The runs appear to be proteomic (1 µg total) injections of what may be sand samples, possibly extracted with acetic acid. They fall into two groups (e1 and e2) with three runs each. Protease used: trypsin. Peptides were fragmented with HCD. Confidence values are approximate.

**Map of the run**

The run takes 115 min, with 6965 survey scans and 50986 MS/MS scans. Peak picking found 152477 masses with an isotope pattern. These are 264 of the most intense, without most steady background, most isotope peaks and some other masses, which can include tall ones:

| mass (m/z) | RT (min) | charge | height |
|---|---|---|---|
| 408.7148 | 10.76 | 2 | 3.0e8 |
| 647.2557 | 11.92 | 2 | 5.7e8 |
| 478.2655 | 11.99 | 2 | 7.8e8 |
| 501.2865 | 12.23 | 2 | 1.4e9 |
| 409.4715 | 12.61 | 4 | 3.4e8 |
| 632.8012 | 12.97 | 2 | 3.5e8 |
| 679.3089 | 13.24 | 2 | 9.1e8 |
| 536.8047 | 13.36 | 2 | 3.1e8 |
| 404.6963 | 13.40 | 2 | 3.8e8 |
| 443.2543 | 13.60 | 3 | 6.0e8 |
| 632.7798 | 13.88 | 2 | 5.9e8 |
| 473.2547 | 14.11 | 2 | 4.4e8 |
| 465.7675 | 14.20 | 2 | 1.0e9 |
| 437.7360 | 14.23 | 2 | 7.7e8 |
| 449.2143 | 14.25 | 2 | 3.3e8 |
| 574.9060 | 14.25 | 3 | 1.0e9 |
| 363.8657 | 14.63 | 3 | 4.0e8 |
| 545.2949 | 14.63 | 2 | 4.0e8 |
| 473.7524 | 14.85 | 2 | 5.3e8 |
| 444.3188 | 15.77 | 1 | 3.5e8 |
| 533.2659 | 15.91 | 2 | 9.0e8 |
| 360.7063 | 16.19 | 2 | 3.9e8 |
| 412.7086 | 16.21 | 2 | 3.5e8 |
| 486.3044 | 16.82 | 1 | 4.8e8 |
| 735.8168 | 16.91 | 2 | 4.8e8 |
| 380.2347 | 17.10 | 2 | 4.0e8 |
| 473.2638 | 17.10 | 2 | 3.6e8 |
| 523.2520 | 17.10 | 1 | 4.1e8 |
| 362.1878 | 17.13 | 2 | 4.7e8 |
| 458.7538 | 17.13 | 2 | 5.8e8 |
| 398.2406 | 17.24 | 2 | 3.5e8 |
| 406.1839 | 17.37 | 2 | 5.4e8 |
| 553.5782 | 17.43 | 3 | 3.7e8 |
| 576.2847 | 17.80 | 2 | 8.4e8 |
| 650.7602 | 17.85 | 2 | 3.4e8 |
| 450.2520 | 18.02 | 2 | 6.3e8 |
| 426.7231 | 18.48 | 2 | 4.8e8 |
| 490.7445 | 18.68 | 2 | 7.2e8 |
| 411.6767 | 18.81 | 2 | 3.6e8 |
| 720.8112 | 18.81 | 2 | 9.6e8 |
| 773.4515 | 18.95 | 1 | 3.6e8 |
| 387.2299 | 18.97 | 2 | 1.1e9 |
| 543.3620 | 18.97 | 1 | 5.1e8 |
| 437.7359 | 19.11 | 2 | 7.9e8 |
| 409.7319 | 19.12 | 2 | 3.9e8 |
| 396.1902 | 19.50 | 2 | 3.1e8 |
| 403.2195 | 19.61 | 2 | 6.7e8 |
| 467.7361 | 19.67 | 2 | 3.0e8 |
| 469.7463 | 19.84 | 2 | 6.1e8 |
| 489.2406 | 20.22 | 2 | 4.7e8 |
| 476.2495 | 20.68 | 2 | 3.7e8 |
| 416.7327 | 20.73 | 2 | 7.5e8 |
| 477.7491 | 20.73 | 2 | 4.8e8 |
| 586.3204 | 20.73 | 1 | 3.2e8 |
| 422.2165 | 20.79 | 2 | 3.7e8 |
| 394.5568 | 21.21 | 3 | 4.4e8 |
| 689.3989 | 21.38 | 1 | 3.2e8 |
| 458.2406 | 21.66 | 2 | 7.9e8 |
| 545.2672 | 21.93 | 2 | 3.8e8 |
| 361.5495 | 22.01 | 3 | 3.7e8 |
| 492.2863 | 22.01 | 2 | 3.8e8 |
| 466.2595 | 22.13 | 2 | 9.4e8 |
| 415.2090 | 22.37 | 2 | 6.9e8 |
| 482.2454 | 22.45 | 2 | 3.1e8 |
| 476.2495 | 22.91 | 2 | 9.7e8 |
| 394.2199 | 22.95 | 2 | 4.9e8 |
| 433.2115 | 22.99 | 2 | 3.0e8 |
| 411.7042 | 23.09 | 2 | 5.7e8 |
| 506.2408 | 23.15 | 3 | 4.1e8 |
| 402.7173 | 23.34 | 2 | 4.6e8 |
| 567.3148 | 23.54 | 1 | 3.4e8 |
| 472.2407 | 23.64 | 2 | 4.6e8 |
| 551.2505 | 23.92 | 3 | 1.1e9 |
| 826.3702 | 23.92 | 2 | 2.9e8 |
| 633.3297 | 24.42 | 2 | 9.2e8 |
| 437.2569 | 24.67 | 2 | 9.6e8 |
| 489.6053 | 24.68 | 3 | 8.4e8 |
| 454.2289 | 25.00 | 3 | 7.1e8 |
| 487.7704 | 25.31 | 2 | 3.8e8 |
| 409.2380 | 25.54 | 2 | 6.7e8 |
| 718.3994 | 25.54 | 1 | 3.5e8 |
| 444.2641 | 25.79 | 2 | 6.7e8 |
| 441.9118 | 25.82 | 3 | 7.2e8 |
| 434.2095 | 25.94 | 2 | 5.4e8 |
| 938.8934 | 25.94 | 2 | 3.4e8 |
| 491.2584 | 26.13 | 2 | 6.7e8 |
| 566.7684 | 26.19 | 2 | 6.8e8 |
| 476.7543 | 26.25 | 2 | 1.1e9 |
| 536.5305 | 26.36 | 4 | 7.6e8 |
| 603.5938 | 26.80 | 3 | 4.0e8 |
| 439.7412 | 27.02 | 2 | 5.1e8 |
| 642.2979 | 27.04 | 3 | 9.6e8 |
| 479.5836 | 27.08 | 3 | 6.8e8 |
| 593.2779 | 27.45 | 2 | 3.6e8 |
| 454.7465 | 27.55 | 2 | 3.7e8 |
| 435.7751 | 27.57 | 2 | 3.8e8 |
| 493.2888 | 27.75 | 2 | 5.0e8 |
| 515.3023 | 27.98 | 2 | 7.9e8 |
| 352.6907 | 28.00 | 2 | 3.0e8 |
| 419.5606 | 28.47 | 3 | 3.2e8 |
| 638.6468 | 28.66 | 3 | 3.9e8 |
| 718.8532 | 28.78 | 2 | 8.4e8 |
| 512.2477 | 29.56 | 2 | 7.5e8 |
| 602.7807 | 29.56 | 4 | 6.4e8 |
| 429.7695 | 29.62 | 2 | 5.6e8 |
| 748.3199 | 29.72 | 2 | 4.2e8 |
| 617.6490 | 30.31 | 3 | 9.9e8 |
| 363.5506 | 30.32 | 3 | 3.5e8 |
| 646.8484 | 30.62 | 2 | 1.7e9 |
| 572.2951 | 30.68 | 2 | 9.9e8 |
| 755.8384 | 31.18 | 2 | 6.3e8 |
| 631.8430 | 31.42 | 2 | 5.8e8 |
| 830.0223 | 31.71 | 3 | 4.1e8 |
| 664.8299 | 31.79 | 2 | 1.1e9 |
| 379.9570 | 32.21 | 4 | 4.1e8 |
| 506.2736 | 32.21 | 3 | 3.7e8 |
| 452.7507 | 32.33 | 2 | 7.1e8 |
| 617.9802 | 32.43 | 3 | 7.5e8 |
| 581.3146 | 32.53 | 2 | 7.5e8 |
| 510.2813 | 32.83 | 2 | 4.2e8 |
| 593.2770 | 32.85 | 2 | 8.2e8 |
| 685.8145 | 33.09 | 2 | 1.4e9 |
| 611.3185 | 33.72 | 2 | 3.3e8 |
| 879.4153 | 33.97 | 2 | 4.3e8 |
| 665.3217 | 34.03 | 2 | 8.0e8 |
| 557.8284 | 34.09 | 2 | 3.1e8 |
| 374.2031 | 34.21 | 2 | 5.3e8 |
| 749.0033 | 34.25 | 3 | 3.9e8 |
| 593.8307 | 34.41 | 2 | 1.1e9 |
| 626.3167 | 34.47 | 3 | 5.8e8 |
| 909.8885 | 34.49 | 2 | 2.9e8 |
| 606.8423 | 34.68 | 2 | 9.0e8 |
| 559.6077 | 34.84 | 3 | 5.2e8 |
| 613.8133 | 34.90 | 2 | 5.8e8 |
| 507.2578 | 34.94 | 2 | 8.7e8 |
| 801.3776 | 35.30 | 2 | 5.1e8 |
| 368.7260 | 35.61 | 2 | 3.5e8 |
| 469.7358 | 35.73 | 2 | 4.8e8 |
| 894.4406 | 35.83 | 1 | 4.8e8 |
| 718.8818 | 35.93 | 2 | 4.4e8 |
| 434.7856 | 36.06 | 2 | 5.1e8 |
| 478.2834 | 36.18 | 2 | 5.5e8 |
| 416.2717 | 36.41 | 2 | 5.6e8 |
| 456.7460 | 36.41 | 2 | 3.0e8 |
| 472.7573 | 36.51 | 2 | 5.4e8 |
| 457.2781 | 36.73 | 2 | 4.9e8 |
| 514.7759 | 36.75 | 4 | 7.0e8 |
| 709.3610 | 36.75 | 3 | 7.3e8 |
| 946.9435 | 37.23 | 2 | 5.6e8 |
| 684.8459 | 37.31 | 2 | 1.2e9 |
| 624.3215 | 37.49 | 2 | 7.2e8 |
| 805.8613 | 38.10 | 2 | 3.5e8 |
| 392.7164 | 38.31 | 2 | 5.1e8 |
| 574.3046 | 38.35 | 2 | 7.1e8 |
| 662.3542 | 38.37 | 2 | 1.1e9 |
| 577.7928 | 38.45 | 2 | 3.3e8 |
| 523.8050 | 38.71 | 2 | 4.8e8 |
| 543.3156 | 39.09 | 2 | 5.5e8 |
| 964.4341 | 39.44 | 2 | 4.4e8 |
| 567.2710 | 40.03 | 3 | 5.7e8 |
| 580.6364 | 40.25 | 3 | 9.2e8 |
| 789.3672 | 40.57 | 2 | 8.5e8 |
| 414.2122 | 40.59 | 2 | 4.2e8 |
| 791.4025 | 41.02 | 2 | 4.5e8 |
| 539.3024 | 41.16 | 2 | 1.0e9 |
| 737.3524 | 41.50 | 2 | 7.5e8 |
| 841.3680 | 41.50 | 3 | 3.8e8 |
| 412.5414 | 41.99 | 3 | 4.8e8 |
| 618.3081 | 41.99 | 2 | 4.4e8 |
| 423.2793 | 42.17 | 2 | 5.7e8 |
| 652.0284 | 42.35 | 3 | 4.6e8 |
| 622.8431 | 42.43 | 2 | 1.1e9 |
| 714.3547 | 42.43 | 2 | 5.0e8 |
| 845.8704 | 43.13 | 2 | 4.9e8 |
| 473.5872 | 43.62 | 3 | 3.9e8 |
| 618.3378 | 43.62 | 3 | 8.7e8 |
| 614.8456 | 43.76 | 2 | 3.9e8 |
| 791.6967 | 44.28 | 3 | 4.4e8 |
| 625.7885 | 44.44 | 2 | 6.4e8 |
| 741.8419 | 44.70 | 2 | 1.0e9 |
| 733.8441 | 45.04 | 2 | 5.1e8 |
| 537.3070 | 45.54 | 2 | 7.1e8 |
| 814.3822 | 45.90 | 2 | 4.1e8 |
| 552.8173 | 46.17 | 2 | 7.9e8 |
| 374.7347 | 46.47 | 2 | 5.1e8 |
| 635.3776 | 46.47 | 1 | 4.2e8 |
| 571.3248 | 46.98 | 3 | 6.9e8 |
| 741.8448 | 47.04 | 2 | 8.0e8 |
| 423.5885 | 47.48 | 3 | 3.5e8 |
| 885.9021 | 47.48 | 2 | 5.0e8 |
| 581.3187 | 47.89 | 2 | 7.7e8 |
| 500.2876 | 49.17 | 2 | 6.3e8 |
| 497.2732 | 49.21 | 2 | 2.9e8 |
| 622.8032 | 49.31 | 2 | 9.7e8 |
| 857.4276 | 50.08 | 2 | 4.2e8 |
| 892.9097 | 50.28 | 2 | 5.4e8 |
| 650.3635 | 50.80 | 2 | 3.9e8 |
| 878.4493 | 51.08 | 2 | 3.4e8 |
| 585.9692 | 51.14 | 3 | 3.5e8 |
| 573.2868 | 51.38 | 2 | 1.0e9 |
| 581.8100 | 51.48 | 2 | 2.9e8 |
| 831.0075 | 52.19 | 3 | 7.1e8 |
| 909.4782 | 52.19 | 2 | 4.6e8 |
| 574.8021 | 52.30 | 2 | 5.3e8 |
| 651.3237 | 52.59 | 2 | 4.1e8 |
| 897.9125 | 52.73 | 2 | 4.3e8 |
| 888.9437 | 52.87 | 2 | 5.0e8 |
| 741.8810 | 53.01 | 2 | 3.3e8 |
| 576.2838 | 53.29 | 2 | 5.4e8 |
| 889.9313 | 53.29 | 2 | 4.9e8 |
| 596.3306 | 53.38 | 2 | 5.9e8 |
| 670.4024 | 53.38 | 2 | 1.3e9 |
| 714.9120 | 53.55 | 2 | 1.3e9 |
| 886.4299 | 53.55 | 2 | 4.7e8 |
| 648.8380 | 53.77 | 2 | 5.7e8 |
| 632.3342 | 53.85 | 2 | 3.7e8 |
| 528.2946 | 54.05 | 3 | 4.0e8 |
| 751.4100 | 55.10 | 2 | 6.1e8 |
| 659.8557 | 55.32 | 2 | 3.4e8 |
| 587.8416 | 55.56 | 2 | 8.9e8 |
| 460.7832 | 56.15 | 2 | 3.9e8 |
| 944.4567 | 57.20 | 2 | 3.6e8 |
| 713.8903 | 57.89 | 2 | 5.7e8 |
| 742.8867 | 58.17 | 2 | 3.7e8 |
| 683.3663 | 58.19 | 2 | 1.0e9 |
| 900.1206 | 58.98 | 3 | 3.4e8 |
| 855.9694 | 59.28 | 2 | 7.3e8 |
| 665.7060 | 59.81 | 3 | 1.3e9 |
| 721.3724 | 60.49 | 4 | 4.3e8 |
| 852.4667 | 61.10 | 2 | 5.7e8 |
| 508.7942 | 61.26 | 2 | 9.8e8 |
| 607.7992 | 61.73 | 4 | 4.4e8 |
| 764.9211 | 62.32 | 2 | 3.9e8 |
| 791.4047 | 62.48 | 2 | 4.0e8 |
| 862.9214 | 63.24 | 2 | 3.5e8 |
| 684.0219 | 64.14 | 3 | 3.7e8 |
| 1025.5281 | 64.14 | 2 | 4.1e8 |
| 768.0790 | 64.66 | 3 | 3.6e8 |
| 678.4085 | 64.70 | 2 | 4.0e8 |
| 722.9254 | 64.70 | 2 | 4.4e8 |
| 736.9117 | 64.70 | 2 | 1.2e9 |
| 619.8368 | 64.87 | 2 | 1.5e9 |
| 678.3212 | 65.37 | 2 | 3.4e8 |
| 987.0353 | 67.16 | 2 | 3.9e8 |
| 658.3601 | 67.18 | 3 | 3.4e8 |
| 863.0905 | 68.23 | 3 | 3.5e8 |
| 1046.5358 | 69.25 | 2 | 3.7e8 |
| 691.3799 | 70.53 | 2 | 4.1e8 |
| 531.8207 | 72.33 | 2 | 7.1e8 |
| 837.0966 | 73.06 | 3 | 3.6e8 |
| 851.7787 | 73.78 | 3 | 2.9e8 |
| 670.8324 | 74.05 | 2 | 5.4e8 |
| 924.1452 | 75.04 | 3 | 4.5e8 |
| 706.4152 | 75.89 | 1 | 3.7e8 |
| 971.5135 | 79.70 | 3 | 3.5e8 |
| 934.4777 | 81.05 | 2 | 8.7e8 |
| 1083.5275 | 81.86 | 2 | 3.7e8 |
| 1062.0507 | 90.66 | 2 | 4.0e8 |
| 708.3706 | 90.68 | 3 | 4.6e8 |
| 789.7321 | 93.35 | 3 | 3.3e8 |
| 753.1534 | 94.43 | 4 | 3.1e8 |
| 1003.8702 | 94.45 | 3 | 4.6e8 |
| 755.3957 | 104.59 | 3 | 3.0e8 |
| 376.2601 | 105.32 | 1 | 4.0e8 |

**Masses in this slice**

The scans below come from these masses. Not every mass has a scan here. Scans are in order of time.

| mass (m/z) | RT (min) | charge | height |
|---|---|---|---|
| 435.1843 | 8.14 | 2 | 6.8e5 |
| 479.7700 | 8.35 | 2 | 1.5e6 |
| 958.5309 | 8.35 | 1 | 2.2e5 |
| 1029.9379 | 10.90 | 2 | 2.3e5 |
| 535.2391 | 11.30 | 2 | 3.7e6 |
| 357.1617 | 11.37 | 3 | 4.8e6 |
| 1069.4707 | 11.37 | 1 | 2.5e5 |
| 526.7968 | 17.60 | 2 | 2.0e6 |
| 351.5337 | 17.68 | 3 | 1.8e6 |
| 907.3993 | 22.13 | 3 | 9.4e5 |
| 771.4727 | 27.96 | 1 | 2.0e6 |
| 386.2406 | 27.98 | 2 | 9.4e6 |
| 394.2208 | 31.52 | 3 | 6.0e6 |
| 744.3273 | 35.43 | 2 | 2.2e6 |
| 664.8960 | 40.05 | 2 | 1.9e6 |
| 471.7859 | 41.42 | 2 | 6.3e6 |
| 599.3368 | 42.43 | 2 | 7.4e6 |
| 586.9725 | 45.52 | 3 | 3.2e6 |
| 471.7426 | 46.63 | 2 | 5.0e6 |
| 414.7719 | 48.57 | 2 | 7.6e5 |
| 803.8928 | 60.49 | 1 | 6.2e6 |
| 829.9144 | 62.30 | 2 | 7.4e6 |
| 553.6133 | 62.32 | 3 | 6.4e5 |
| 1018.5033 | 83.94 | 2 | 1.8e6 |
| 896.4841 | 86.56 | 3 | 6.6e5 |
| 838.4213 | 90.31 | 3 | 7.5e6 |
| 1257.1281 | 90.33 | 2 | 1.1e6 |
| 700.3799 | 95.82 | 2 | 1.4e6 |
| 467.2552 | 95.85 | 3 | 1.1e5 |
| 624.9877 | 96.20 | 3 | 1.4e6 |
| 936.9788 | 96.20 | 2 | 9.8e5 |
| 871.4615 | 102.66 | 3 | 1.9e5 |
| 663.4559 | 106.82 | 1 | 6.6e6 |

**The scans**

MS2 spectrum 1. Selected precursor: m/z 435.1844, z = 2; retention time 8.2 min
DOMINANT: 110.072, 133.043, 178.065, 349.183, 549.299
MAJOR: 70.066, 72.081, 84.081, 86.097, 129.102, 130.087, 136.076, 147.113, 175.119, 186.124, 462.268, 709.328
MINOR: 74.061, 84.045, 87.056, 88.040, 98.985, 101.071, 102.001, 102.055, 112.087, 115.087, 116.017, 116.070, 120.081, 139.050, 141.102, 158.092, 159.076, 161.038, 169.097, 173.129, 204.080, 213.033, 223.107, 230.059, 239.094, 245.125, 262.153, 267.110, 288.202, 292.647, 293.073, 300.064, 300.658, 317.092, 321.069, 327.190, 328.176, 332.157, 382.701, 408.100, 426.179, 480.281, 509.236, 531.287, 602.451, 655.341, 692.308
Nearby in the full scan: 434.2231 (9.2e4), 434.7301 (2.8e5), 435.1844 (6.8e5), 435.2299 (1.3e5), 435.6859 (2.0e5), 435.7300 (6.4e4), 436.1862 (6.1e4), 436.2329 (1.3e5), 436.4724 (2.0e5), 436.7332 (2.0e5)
Best hit: SC[Carbamidomethyl]C[Carbamidomethyl]LSSR
How sure: high
Marked peaks: immonium C(cam) (133.043); y3 (349.183); y1 (175.119); immonium L/I (86.097); y4 (462.268); precursor-H2O^2 (426.179); y1-NH3 (158.092); y3-NH3 (332.157); y2 (262.153); immonium R-NH3 (112.087); b3 (408.100); y2-NH3 (245.125); b2-H2O (230.059)

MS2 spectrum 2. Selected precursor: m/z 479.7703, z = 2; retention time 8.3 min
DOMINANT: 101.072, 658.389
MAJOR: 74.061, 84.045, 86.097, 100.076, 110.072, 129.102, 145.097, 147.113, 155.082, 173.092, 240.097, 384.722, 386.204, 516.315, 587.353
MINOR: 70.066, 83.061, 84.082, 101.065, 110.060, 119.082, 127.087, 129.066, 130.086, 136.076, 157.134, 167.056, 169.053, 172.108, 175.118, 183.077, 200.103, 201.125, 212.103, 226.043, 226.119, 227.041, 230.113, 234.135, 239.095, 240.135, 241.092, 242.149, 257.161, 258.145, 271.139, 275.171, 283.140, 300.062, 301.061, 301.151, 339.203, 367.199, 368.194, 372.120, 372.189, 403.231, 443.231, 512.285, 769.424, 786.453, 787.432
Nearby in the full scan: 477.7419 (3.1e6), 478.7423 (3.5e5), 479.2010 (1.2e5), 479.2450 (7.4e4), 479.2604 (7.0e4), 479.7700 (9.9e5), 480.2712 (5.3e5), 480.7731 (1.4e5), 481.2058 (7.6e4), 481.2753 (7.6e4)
Best hit: ATQAALQQK
How sure: very high
Marked peaks: immonium Q (101.072); y6 (658.389); a2 (145.097); immonium L/I (86.097); y5 (587.353); b2-H2O (155.082); immonium Q-NH3 (84.045); b2 (173.092); y1-H2O (129.102); y4 (516.315); y3-NH3 (386.204); y1 (147.113); immonium T (74.061); y2 (275.171); y7-NH3 (769.424); y2-NH3 (258.145); b3-H2O (283.140); b3 (301.151); immonium K-NH3 (84.082); int(TQ) (230.113); y3 (403.231); y7 (786.453); y2-H2O (257.161); y1-NH3 (130.086); int(QA-CO) (172.108); int(TQ-H2O) (212.103); b4 (372.189); int(LQ) (242.149); int(QA) (200.103); int(QAA) (271.139)

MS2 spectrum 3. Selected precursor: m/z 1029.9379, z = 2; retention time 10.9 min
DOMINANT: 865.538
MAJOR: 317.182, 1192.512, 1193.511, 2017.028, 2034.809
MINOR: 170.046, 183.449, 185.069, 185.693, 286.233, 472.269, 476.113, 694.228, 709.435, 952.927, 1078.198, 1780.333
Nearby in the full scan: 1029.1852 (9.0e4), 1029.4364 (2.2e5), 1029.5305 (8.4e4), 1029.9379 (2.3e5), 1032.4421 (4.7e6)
Best hit: unidentified

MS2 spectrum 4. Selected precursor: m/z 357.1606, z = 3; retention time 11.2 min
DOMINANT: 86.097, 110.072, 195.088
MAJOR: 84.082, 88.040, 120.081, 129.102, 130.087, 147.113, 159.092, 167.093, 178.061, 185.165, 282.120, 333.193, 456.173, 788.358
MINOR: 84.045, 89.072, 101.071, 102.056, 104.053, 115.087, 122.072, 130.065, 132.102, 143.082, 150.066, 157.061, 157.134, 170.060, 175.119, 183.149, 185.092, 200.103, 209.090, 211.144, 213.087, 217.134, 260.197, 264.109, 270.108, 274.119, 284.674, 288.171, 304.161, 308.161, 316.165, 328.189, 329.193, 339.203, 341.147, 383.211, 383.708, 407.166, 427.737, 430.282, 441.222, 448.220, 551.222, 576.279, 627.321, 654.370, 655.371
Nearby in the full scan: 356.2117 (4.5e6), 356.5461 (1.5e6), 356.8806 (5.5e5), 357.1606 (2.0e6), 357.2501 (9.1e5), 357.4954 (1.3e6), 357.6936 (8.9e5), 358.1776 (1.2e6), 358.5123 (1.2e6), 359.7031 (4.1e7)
Best hit: SGHPDGADWK
How sure: very high
Marked peaks: immonium H (110.072); y2 (333.193); y1 (147.113); immonium W (159.092); immonium K-NH3 (84.082); y1-H2O (129.102); int(PDGAD) (456.173); y1-NH3 (130.087); immonium D (88.040); b3 (282.120); y7 (788.358); b3-H2O (264.109); b6 (551.222); y3 (448.220); y2-NH3 (316.165); y5 (576.279); int(PDG) (270.108); int(GHPD) (407.166); int(PDGA) (341.147)

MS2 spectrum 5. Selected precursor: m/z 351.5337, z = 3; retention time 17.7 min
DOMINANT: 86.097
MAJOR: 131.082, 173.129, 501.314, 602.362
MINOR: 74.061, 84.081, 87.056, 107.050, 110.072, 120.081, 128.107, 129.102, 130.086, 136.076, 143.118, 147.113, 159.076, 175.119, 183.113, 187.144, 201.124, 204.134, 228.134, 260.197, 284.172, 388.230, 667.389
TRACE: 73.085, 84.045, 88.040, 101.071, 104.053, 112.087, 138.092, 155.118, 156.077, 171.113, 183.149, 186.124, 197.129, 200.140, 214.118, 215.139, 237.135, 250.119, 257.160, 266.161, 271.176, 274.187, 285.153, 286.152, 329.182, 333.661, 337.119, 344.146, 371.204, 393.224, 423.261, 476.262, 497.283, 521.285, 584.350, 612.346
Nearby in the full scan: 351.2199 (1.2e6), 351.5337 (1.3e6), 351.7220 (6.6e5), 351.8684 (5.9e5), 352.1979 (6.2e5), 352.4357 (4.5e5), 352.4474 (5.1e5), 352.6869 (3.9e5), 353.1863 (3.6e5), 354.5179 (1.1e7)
Best hit: SAGGIGLNVHK
How sure: very high
Marked peaks: immonium L/I (86.097); a2 (131.082); y1 (147.113); immonium H (110.072); immonium K-NH3 (84.081); y1-H2O (129.102); immonium N (87.056); y6 (667.389); y1-NH3 (130.086); y2 (284.172); b2 (159.076); y1^2 (74.061); int(GGI) (228.134); y2-H2O (266.161); y4 (497.283)

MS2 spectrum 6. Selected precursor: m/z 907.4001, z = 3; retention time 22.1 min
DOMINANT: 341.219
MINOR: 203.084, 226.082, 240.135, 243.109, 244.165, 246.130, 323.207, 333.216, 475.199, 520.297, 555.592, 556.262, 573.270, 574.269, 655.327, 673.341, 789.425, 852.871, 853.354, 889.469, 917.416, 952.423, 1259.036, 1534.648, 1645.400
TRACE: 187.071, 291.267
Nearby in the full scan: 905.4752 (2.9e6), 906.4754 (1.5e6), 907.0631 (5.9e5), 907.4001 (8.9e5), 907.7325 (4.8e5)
Best hit: AMENQNQAKPEGSGEDDEGEYVPPK with an M+1 precursor
How sure: high
Marked peaks: y3 (341.219); y2 (244.165); b2 (203.084); int(NQ) (243.109); y23^2 (1259.036); y18^2 (952.423); y16^2 (852.871); y7 (789.425); y3-H2O (323.207); int(EG) (187.071)

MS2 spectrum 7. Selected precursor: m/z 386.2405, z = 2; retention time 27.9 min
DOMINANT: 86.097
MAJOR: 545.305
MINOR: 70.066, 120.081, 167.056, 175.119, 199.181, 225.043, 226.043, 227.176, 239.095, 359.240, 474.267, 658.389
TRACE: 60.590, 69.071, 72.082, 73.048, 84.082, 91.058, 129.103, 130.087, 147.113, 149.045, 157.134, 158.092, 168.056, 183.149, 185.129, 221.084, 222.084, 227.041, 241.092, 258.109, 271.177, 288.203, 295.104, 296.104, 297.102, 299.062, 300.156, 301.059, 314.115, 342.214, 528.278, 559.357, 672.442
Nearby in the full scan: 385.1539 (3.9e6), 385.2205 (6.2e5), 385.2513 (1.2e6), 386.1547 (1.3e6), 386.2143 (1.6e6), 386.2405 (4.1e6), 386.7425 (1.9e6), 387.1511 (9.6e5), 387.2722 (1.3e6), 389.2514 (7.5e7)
Best hit: ILADALR
How sure: very high
Marked peaks: immonium L/I (86.097); y5 (545.305); a2 (199.181); y3 (359.240); y6 (658.389); y1 (175.119); b2 (227.176); y4 (474.267); int(ADA) (258.109); y2-NH3 (271.177); int(LA-CO) (157.134); int(LA) (185.129); y1-NH3 (158.092); y2 (288.203); y3-NH3 (342.214); int(LAD) (300.156); y5-NH3 (528.278)

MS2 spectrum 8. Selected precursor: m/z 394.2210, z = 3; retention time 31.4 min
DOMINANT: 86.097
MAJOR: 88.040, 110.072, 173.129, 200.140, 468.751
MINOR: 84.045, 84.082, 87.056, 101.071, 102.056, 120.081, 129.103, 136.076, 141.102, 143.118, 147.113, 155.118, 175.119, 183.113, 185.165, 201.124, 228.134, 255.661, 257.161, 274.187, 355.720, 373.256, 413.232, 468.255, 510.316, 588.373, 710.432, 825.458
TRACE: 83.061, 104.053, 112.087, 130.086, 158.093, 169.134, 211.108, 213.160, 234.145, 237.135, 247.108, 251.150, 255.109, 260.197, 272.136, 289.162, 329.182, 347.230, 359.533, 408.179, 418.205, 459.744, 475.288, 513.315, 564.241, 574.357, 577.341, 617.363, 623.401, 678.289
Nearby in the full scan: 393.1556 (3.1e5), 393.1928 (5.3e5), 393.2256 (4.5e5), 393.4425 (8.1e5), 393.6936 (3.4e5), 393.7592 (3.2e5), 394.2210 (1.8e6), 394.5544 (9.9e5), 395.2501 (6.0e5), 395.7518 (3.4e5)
Best hit: NLQDSLHVVR
How sure: very high
Marked peaks: immonium L/I (86.097); immonium H (110.072); immonium D (88.040); int(SL-CO) (173.129); a2 (200.140); y8-NH3^2 (468.751); immonium Q-NH3 (84.045); y1 (175.119); y3 (373.256); y4 (510.316); y4^2 (255.661); immonium Q (101.071); y2 (274.187); a1 (87.056); int(SL-H2O) (183.113); b2 (228.134); y8-H2O^2 (468.255); y2-NH3 (257.161); int(SL) (201.124); y6 (710.432); y7^2 (413.232); y7 (825.458); y6^2 (355.720); b2-NH3 (211.108); y1-NH3 (158.093); y5 (623.401); immonium R-NH3 (112.087); int(HV) (237.135); int(LH) (251.150)

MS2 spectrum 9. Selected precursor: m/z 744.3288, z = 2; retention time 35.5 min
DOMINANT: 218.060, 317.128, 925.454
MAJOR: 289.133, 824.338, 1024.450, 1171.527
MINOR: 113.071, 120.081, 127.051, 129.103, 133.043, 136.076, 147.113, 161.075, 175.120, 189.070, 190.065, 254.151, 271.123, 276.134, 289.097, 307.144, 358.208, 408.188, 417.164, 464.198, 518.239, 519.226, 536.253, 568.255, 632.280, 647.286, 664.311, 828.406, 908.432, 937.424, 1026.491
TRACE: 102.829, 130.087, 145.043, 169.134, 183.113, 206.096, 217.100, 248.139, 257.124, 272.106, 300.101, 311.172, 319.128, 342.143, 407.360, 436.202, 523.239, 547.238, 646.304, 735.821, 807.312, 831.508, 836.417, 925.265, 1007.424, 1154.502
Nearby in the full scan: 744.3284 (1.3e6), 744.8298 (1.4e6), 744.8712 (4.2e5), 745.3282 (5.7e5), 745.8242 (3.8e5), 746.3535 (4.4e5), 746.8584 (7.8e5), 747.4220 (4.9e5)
Best hit: C[Carbamidomethyl]GVFSIC[Carbamidomethyl]QQTC[Carbamidomethyl]K
How sure: very high
Marked peaks: b3 (317.128); b2 (218.060); a3 (289.133); y9 (1171.527); b7 (824.338); y8 (1024.450); immonium F (120.081); a1 (133.043); y3 (408.188); a2 (190.065); y2 (307.144); y1 (147.113); y1-H2O (129.103); y7 (937.424); y4-H2O (518.239); y5-NH3 (647.286); y4 (536.253); b6 (664.311); int(C[Carbamidomethyl]Q) (289.097); b4 (464.198); y4-NH3 (519.226); y1-NH3 (130.087); y8-NH3 (1007.424); y9-NH3 (1154.502); b6-H2O (646.304); a4 (436.202); precursor-NH3^2 (735.821); y6-NH3 (807.312); int(QQ) (257.124)

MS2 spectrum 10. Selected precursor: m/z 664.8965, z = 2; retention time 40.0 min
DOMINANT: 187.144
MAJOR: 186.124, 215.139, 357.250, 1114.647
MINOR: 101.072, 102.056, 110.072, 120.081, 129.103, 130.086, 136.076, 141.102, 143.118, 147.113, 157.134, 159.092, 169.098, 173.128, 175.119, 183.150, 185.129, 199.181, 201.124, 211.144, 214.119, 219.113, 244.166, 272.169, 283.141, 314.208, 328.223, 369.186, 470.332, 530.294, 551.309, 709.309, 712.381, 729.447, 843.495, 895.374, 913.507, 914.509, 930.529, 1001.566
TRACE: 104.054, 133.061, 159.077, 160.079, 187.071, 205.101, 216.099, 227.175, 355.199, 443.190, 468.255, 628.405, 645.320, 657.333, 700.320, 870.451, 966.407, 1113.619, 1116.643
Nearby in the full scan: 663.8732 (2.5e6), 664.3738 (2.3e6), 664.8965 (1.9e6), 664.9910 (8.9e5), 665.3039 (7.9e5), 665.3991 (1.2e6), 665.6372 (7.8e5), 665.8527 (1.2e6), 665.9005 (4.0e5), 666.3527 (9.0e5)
Best hit: TIIASNTSALPIK
How sure: very high
Marked peaks: a2 (187.144); b2 (215.139); y3 (357.250); y11 (1114.647); int(II-CO) (199.181); y1 (147.113); y10 (1001.566); y9 (930.529); y1-H2O (129.103); int(IA) (185.129); b3 (328.223); y1-NH3 (130.086); int(LP-CO) (183.150); int(IA-CO) (157.134); y4 (470.332); y8 (843.495); y9-NH3 isotope (914.509); y7 (729.447); int(LP) (211.144); y9-NH3 (913.507); int(II) (227.175); int(NT) (216.099); y6 (628.405); int(AS) (159.077)

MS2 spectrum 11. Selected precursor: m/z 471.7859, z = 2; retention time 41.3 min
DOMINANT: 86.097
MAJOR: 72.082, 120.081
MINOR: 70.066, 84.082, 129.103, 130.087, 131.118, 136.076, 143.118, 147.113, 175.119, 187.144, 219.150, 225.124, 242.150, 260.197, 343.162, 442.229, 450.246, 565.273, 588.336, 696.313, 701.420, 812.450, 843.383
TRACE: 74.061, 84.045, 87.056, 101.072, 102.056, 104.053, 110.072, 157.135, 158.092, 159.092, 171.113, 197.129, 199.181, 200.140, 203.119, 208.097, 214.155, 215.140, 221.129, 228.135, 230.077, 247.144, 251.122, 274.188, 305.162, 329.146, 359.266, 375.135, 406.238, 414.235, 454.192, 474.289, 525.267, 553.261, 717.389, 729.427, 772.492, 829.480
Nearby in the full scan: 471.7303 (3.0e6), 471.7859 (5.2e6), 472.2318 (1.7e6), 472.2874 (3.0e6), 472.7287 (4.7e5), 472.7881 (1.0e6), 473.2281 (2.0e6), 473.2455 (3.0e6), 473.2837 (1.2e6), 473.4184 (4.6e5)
Best hit: LQLNDVIK
How sure: high
Marked peaks: immonium L/I (86.097); immonium V (72.082); y6 (701.420); b2 (242.150); y1 (147.113); int(LND) (343.162); y2 (260.197); y7-NH3 (812.450); b2-NH3 (225.124); y1-H2O (129.103); immonium K-NH3 (84.082); y1-NH3 (130.087); int(LNDV) (442.229); y5 (588.336); y7-H2O^2 (406.238); immonium Q (101.072); int(NDV) (329.146); immonium Q-NH3 (84.045); int(ND) (230.077); y7 (829.480); int(LN) (228.135); a2 (214.155); y3 (359.266); y4 (474.289); int(LN-CO) (200.140); immonium N (87.056)
Probably co-isolated: VFMDQFR, 2+, precursor 471.73. Ions: y1 (175.119); b2 (247.144); y3 (450.246); y4 (565.273); y5 (696.313); y6 (843.383)

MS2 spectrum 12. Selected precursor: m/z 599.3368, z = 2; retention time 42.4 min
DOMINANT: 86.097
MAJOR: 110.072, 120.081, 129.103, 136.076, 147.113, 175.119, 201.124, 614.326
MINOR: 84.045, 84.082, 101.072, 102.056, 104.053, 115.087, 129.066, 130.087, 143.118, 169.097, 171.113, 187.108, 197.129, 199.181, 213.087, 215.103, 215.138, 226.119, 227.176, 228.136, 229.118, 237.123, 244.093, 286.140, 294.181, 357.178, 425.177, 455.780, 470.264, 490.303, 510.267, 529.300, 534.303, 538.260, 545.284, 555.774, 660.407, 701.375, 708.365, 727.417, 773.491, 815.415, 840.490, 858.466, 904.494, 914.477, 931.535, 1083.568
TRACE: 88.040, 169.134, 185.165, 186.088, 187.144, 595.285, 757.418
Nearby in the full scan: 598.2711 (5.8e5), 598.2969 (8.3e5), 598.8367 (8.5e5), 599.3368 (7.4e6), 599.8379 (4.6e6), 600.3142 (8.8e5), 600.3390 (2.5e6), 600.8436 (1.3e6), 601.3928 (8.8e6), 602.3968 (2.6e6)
Best hit: GTEHLGLPVFK
How sure: very high
Marked peaks: immonium L/I (86.097); immonium F (120.081); y1 (147.113); y1-H2O (129.103); immonium H (110.072); y2 (294.181); immonium E-H2O (84.045); immonium K-NH3 (84.082); immonium E (102.056); y1-NH3 (130.087); b7 (708.365); y4 (490.303); y6 (660.407); y8^2 (455.780); b5 (538.260); b9 (904.494); b4 (425.177); y7 (773.491); a5 (510.267); b6 (595.285)

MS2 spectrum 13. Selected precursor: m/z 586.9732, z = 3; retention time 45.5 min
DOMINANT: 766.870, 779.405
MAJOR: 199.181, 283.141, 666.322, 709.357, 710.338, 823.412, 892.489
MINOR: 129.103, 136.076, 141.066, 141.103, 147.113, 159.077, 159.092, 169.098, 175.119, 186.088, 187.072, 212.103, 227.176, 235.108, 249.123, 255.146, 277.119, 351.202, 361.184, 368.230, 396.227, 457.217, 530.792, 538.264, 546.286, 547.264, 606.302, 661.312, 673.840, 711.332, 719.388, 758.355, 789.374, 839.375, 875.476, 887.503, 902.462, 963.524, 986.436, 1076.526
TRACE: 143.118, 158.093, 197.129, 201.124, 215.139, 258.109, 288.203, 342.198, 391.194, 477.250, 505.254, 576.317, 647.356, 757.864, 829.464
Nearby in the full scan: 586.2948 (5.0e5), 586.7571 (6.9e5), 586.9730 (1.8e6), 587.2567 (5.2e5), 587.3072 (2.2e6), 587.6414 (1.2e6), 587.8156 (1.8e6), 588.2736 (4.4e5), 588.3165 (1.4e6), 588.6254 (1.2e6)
Best hit: LLDANRPMELTQAMR
How sure: very high
Marked peaks: y13^2 (766.870); a2 (199.181); y12^2 (709.357); y14^2 (823.412); y1 (175.119); y9 (1076.526); b2 (227.176); y5 (606.302); int(DANR) (457.217); y11^2 (673.840); y13-NH3^2 (758.355); y6 (719.388); y4 (505.254); y13-H2O^2 (757.864); y1-NH3 (158.093)
Probably co-isolated: GGPAILQFSER, 2+, precursor 587.82. Ions: b3 (212.103); b4 (283.141); y3 (391.194); b5 (396.227); y4 (538.264); y5 (666.322); y6 (779.405); y7 (892.489); y8 (963.524)

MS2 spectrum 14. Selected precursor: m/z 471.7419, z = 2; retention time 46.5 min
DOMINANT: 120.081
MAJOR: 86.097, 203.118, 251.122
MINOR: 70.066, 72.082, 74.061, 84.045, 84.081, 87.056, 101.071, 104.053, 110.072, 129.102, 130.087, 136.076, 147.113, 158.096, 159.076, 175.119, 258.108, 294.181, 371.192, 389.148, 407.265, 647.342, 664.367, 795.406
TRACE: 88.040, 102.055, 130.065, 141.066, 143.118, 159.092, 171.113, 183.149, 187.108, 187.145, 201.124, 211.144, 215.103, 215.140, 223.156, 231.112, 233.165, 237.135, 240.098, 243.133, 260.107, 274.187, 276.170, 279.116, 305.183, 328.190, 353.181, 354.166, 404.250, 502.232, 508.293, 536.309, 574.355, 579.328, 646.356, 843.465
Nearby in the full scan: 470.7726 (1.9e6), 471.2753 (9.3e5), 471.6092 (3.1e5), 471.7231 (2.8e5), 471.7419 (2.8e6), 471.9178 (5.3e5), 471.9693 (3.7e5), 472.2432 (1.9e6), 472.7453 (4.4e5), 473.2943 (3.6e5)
Best hit: FMQELFK
How sure: very high
Marked peaks: immonium F (120.081); immonium L/I (86.097); a2 (251.122); y1 (147.113); y1-H2O (129.102); y2 (294.181); immonium M (104.053); y6 (795.406); immonium K-NH3 (84.081); y5 (664.367); y5-NH3 (647.342); immonium Q (101.071); y1-NH3 (130.087); int(QE) (258.108); y3 (407.265); immonium E-H2O (84.045); int(QEL) (371.192); int(MQE) (389.148); y5-H2O (646.356); y4 (536.309); int(MQ) (260.107); immonium E (102.055); int(QEL-H2O) (353.181); int(EL) (243.133); int(QE-H2O) (240.098); y2-H2O (276.170); int(EL-CO) (215.140); b2 (279.116); int(MQEL) (502.232)

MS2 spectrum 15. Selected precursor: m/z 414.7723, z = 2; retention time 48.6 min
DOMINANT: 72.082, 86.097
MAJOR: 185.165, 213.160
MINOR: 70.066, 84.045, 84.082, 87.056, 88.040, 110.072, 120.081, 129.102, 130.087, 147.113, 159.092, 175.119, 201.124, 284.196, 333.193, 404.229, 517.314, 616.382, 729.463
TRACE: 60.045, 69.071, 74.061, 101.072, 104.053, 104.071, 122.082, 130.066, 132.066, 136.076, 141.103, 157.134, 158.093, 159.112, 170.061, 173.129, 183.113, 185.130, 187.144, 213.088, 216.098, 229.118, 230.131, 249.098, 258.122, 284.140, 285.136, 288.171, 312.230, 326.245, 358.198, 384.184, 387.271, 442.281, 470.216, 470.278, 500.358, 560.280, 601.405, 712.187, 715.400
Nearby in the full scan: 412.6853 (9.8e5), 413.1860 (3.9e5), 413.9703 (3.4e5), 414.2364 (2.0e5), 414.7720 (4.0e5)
Best hit: VLVLAWK
How sure: very high
Marked peaks: immonium L/I (86.097); immonium V (72.082); a2 (185.165); b2 (213.160); y5 (616.382); y2 (333.193); immonium W (159.092); y3 (404.229); y4 (517.314); immonium K-NH3 (84.082); y1 (147.113); y1-H2O (129.102); int(VLA) (284.196); y6 (729.463); y1-NH3 (130.087); int(AW) (258.122); b3 (312.230); int(LVL) (326.245); int(VLAW) (470.278); int(LA) (185.130); int(LA-CO) (157.134)

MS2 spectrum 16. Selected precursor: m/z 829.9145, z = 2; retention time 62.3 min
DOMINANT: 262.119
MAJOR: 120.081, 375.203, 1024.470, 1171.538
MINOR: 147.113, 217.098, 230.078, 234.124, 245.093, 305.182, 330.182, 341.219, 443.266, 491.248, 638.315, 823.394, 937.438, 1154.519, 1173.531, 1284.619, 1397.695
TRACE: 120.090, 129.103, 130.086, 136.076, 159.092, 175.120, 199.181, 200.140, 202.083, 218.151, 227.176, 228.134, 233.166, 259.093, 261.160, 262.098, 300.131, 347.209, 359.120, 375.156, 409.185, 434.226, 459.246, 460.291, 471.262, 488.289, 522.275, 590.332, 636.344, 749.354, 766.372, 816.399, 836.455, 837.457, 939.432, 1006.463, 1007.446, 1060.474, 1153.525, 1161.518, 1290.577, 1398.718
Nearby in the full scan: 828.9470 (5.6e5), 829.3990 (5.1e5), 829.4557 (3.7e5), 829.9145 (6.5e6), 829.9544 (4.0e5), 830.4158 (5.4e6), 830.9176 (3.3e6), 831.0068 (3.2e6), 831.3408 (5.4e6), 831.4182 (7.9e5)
Best hit: FNLLFSNGQFGESAK
How sure: very high
Marked peaks: b2 (262.119); b3 (375.203); y11 (1171.538); immonium F (120.081); y10 (1024.470); y6 (638.315); y12 (1284.619); y5 (491.248); y8 (823.394); y9 (937.438); b2-NH3 (245.093); y3 (305.182); y11-NH3 (1154.519); int(NLL) (341.219); a2 (234.124); y1 (147.113); int(NL) (228.134); int(LL-CO) (199.181); y1-H2O (129.103); a4 (460.291); y11-H2O (1153.525); y10-NH3 (1007.446); b4 (488.289); int(LF) (261.160); y2-H2O (200.140); int(LF-CO) (233.166); int(LL) (227.176); y4 (434.226); a3 (347.209); y2 (218.151); y10-H2O (1006.463); y1-NH3 (130.086); b4-NH3 (471.262); y7 (766.372); int(NGQ) (300.131); y7-NH3 (749.354); int(SN) (202.083)

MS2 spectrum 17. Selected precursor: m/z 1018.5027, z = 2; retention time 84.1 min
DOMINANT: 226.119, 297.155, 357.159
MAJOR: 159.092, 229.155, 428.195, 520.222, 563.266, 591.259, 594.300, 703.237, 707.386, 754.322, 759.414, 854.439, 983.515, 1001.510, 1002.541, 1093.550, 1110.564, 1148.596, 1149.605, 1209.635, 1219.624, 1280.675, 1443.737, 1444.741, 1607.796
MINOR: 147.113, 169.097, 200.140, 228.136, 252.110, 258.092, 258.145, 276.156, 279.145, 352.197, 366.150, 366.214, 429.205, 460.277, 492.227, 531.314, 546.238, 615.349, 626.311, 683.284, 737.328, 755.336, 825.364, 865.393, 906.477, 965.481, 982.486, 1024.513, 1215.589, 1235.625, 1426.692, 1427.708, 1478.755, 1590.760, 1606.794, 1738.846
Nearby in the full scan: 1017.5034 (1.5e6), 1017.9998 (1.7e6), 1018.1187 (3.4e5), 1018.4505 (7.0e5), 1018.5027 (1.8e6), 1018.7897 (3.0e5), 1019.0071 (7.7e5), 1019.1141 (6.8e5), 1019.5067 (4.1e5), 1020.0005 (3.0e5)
Best hit: IEWESGVLSEFPSEWLK
How sure: high
Marked peaks: b9 (1001.510); y14 (1607.796); y6 (759.414); immonium W (159.092); y10 (1235.625); y7 (906.477); y1 (147.113); b14 (1590.760); y13 (1478.755)

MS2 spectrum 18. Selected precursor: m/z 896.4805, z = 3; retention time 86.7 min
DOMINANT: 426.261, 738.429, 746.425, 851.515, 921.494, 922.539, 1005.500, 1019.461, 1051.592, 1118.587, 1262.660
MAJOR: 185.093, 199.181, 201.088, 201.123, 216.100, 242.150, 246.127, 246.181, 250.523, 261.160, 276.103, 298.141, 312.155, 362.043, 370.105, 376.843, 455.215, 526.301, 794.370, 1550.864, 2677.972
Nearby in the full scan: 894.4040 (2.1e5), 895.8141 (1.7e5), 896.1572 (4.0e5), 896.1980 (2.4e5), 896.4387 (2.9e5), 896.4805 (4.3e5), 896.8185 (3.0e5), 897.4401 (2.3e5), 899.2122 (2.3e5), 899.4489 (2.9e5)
Best hit: HVLQFLLAELGTTGSIDGSNC[Carbamidomethyl]LIVK with an M+2 precursor
How sure: high
Marked peaks: b7 (851.515); y10 (1118.587); b9 (1051.592); b6 (738.429); y6 (746.425); y9 (1005.500); b7^2 (426.261); int(FL) (261.160); b9^2 (526.301); int(LQ) (242.150); int(AE) (201.088); y2 (246.181); int(SI) (201.123)

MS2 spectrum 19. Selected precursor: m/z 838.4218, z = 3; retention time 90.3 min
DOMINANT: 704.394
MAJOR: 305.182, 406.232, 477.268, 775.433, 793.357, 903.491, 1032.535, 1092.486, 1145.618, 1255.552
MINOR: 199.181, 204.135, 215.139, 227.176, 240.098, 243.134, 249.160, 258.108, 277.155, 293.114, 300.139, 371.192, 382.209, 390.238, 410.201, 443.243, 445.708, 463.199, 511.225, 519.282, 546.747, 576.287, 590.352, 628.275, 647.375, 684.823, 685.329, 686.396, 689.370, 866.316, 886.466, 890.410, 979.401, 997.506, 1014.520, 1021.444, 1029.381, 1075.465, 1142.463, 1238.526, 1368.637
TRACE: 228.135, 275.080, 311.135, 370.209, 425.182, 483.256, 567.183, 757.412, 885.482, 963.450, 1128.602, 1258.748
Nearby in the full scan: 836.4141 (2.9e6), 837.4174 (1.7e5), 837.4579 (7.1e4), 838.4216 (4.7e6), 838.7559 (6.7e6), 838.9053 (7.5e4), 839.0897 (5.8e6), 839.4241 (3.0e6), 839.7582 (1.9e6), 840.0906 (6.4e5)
Best hit: LLYEC[Carbamidomethyl]NPMAYIIEQAGGLATTGK
How sure: very high
Marked peaks: y8 (704.394); y9 (775.433); b9 (1092.486); y11 (1032.535); b10 (1255.552); y4 (406.232); y12 (1145.618); y10 (903.491); y5 (477.268); y3 (305.182); b6 (793.357); y10-NH3 (886.466); y7 (647.375); a2 (199.181); b2 (227.176); int(EQ-H2O) (240.098); y2 (204.135); int(IE) (243.134); b11 (1368.637); int(IEQ) (371.192); y11-H2O (1014.520); int(LY-CO) (249.160); int(EQ) (258.108); b8 (1021.444); y10-H2O^2 (443.243); y6 (590.352); int(LY) (277.155); int(PMA) (300.139); int(PMAYI) (576.287); b9-NH3 (1075.465); int(YE) (293.114); b10-NH3 (1238.526); int(PMAY) (463.199); int(IE-CO) (215.139); b4 (519.282); b3 (390.238); int(PMAYII) (689.370); b7 (890.410); int(C[Carbamidomethyl]N) (275.080); y12-NH3 (1128.602); int(GGL) (228.135); y10-H2O (885.482)

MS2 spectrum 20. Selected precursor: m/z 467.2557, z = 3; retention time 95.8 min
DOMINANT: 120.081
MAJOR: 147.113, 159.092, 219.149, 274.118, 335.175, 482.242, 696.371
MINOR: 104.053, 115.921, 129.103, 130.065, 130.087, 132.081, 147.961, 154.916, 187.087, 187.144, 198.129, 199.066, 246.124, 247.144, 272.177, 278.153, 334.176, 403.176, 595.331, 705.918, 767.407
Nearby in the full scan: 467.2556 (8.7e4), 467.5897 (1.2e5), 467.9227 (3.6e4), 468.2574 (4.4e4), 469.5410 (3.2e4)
Best hit: VFSWLATLFGMK
How sure: very high
Marked peaks: immonium F (120.081); immonium W (159.092); y4 (482.242); y3 (335.175); a2 (219.149); int(SW) (274.118); y1 (147.113); y6 (696.371); y1-NH3 (130.087); y2 (278.153); y7 (767.407); int(SW-CO) (246.124); y1-H2O (129.103); b2 (247.144); y5 (595.331); b3 (334.176); immonium M (104.053)

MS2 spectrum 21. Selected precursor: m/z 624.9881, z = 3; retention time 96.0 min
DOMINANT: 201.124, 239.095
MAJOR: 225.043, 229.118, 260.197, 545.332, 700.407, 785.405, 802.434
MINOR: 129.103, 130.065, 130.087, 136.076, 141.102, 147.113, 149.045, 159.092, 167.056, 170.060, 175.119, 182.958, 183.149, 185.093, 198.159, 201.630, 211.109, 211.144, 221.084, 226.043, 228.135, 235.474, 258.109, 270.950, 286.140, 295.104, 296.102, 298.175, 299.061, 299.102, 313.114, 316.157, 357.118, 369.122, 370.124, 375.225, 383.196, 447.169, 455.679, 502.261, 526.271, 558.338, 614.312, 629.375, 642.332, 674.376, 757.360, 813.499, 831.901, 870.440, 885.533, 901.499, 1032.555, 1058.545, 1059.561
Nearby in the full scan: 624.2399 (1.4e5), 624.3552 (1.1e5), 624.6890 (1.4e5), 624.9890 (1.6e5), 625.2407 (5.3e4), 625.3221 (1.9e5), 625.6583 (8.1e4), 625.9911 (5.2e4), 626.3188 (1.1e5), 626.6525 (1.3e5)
Best hit: DLSPLWEMVQEGIDLK
How sure: very high
Marked peaks: a2 (201.124); b2 (229.118); y2 (260.197); y5 (545.332); y7-NH3 (785.405); y7 (802.434); immonium W (159.092); y3 (375.225); int(PLWE) (526.271); y6 (674.376); y8 (901.499); int(LSP) (298.175); y1-H2O (129.103); int(GID) (286.140); y9 (1032.555); y1 (147.113); y1-NH3 (130.087); int(WEM) (447.169); b2-H2O (211.109)

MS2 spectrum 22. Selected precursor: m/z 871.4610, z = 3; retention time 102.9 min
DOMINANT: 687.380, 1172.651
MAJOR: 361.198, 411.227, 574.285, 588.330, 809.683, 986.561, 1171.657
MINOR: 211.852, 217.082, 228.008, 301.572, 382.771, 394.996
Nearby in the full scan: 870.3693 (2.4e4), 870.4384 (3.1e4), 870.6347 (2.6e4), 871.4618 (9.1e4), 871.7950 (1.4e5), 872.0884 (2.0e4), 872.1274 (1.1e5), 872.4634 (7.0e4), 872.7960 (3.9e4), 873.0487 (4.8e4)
Best hit: YPIEAIPQTDEALGQWLVNLWR
How sure: high
Marked peaks: b6 (687.380); y9 isotope (1172.651); y9 (1171.657); y7 (986.561); y4 (588.330); b5 (574.285); y2 (361.198); int(PIEA) (411.227); int(TD) (217.082)

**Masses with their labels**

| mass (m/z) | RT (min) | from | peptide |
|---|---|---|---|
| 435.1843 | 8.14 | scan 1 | SC[Carbamidomethyl]C[Carbamidomethyl]LSSR |
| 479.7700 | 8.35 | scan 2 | ATQAALQQK |
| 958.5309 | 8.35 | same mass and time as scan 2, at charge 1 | ATQAALQQK |
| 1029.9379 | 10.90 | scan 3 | unknown |
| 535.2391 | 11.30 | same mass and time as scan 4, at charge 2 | SGHPDGADWK |
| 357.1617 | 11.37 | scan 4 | SGHPDGADWK |
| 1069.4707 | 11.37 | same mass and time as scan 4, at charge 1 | SGHPDGADWK |
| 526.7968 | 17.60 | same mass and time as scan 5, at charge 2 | SAGGIGLNVHK |
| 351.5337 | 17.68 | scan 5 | SAGGIGLNVHK |
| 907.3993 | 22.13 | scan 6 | AMENQNQAKPEGSGEDDEGEYVPPK with an M+1 precursor |
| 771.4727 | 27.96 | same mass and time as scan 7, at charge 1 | ILADALR |
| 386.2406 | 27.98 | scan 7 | ILADALR |
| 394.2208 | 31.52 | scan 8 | NLQDSLHVVR |
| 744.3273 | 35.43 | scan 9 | C[Carbamidomethyl]GVFSIC[Carbamidomethyl]QQTC[Carbamidomethyl]K |
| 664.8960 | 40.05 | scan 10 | TIIASNTSALPIK |
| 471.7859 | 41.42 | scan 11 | LQLNDVIK |
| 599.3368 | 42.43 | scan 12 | GTEHLGLPVFK |
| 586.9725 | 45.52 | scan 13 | LLDANRPMELTQAMR |
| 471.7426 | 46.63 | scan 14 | FMQELFK |
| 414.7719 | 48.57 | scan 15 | VLVLAWK |
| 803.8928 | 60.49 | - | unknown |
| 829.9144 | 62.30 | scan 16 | FNLLFSNGQFGESAK |
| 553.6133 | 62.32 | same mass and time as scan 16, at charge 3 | FNLLFSNGQFGESAK |
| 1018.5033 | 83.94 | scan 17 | IEWESGVLSEFPSEWLK |
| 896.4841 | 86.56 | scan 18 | HVLQFLLAELGTTGSIDGSNC[Carbamidomethyl]LIVK with an M+2 precursor |
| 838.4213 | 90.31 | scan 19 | LLYEC[Carbamidomethyl]NPMAYIIEQAGGLATTGK |
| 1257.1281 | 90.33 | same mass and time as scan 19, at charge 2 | LLYEC[Carbamidomethyl]NPMAYIIEQAGGLATTGK |
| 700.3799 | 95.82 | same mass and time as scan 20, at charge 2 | VFSWLATLFGMK |
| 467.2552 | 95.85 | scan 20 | VFSWLATLFGMK |
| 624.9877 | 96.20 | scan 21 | DLSPLWEMVQEGIDLK |
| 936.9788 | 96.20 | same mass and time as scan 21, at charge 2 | DLSPLWEMVQEGIDLK |
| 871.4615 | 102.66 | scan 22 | YPIEAIPQTDEALGQWLVNLWR |
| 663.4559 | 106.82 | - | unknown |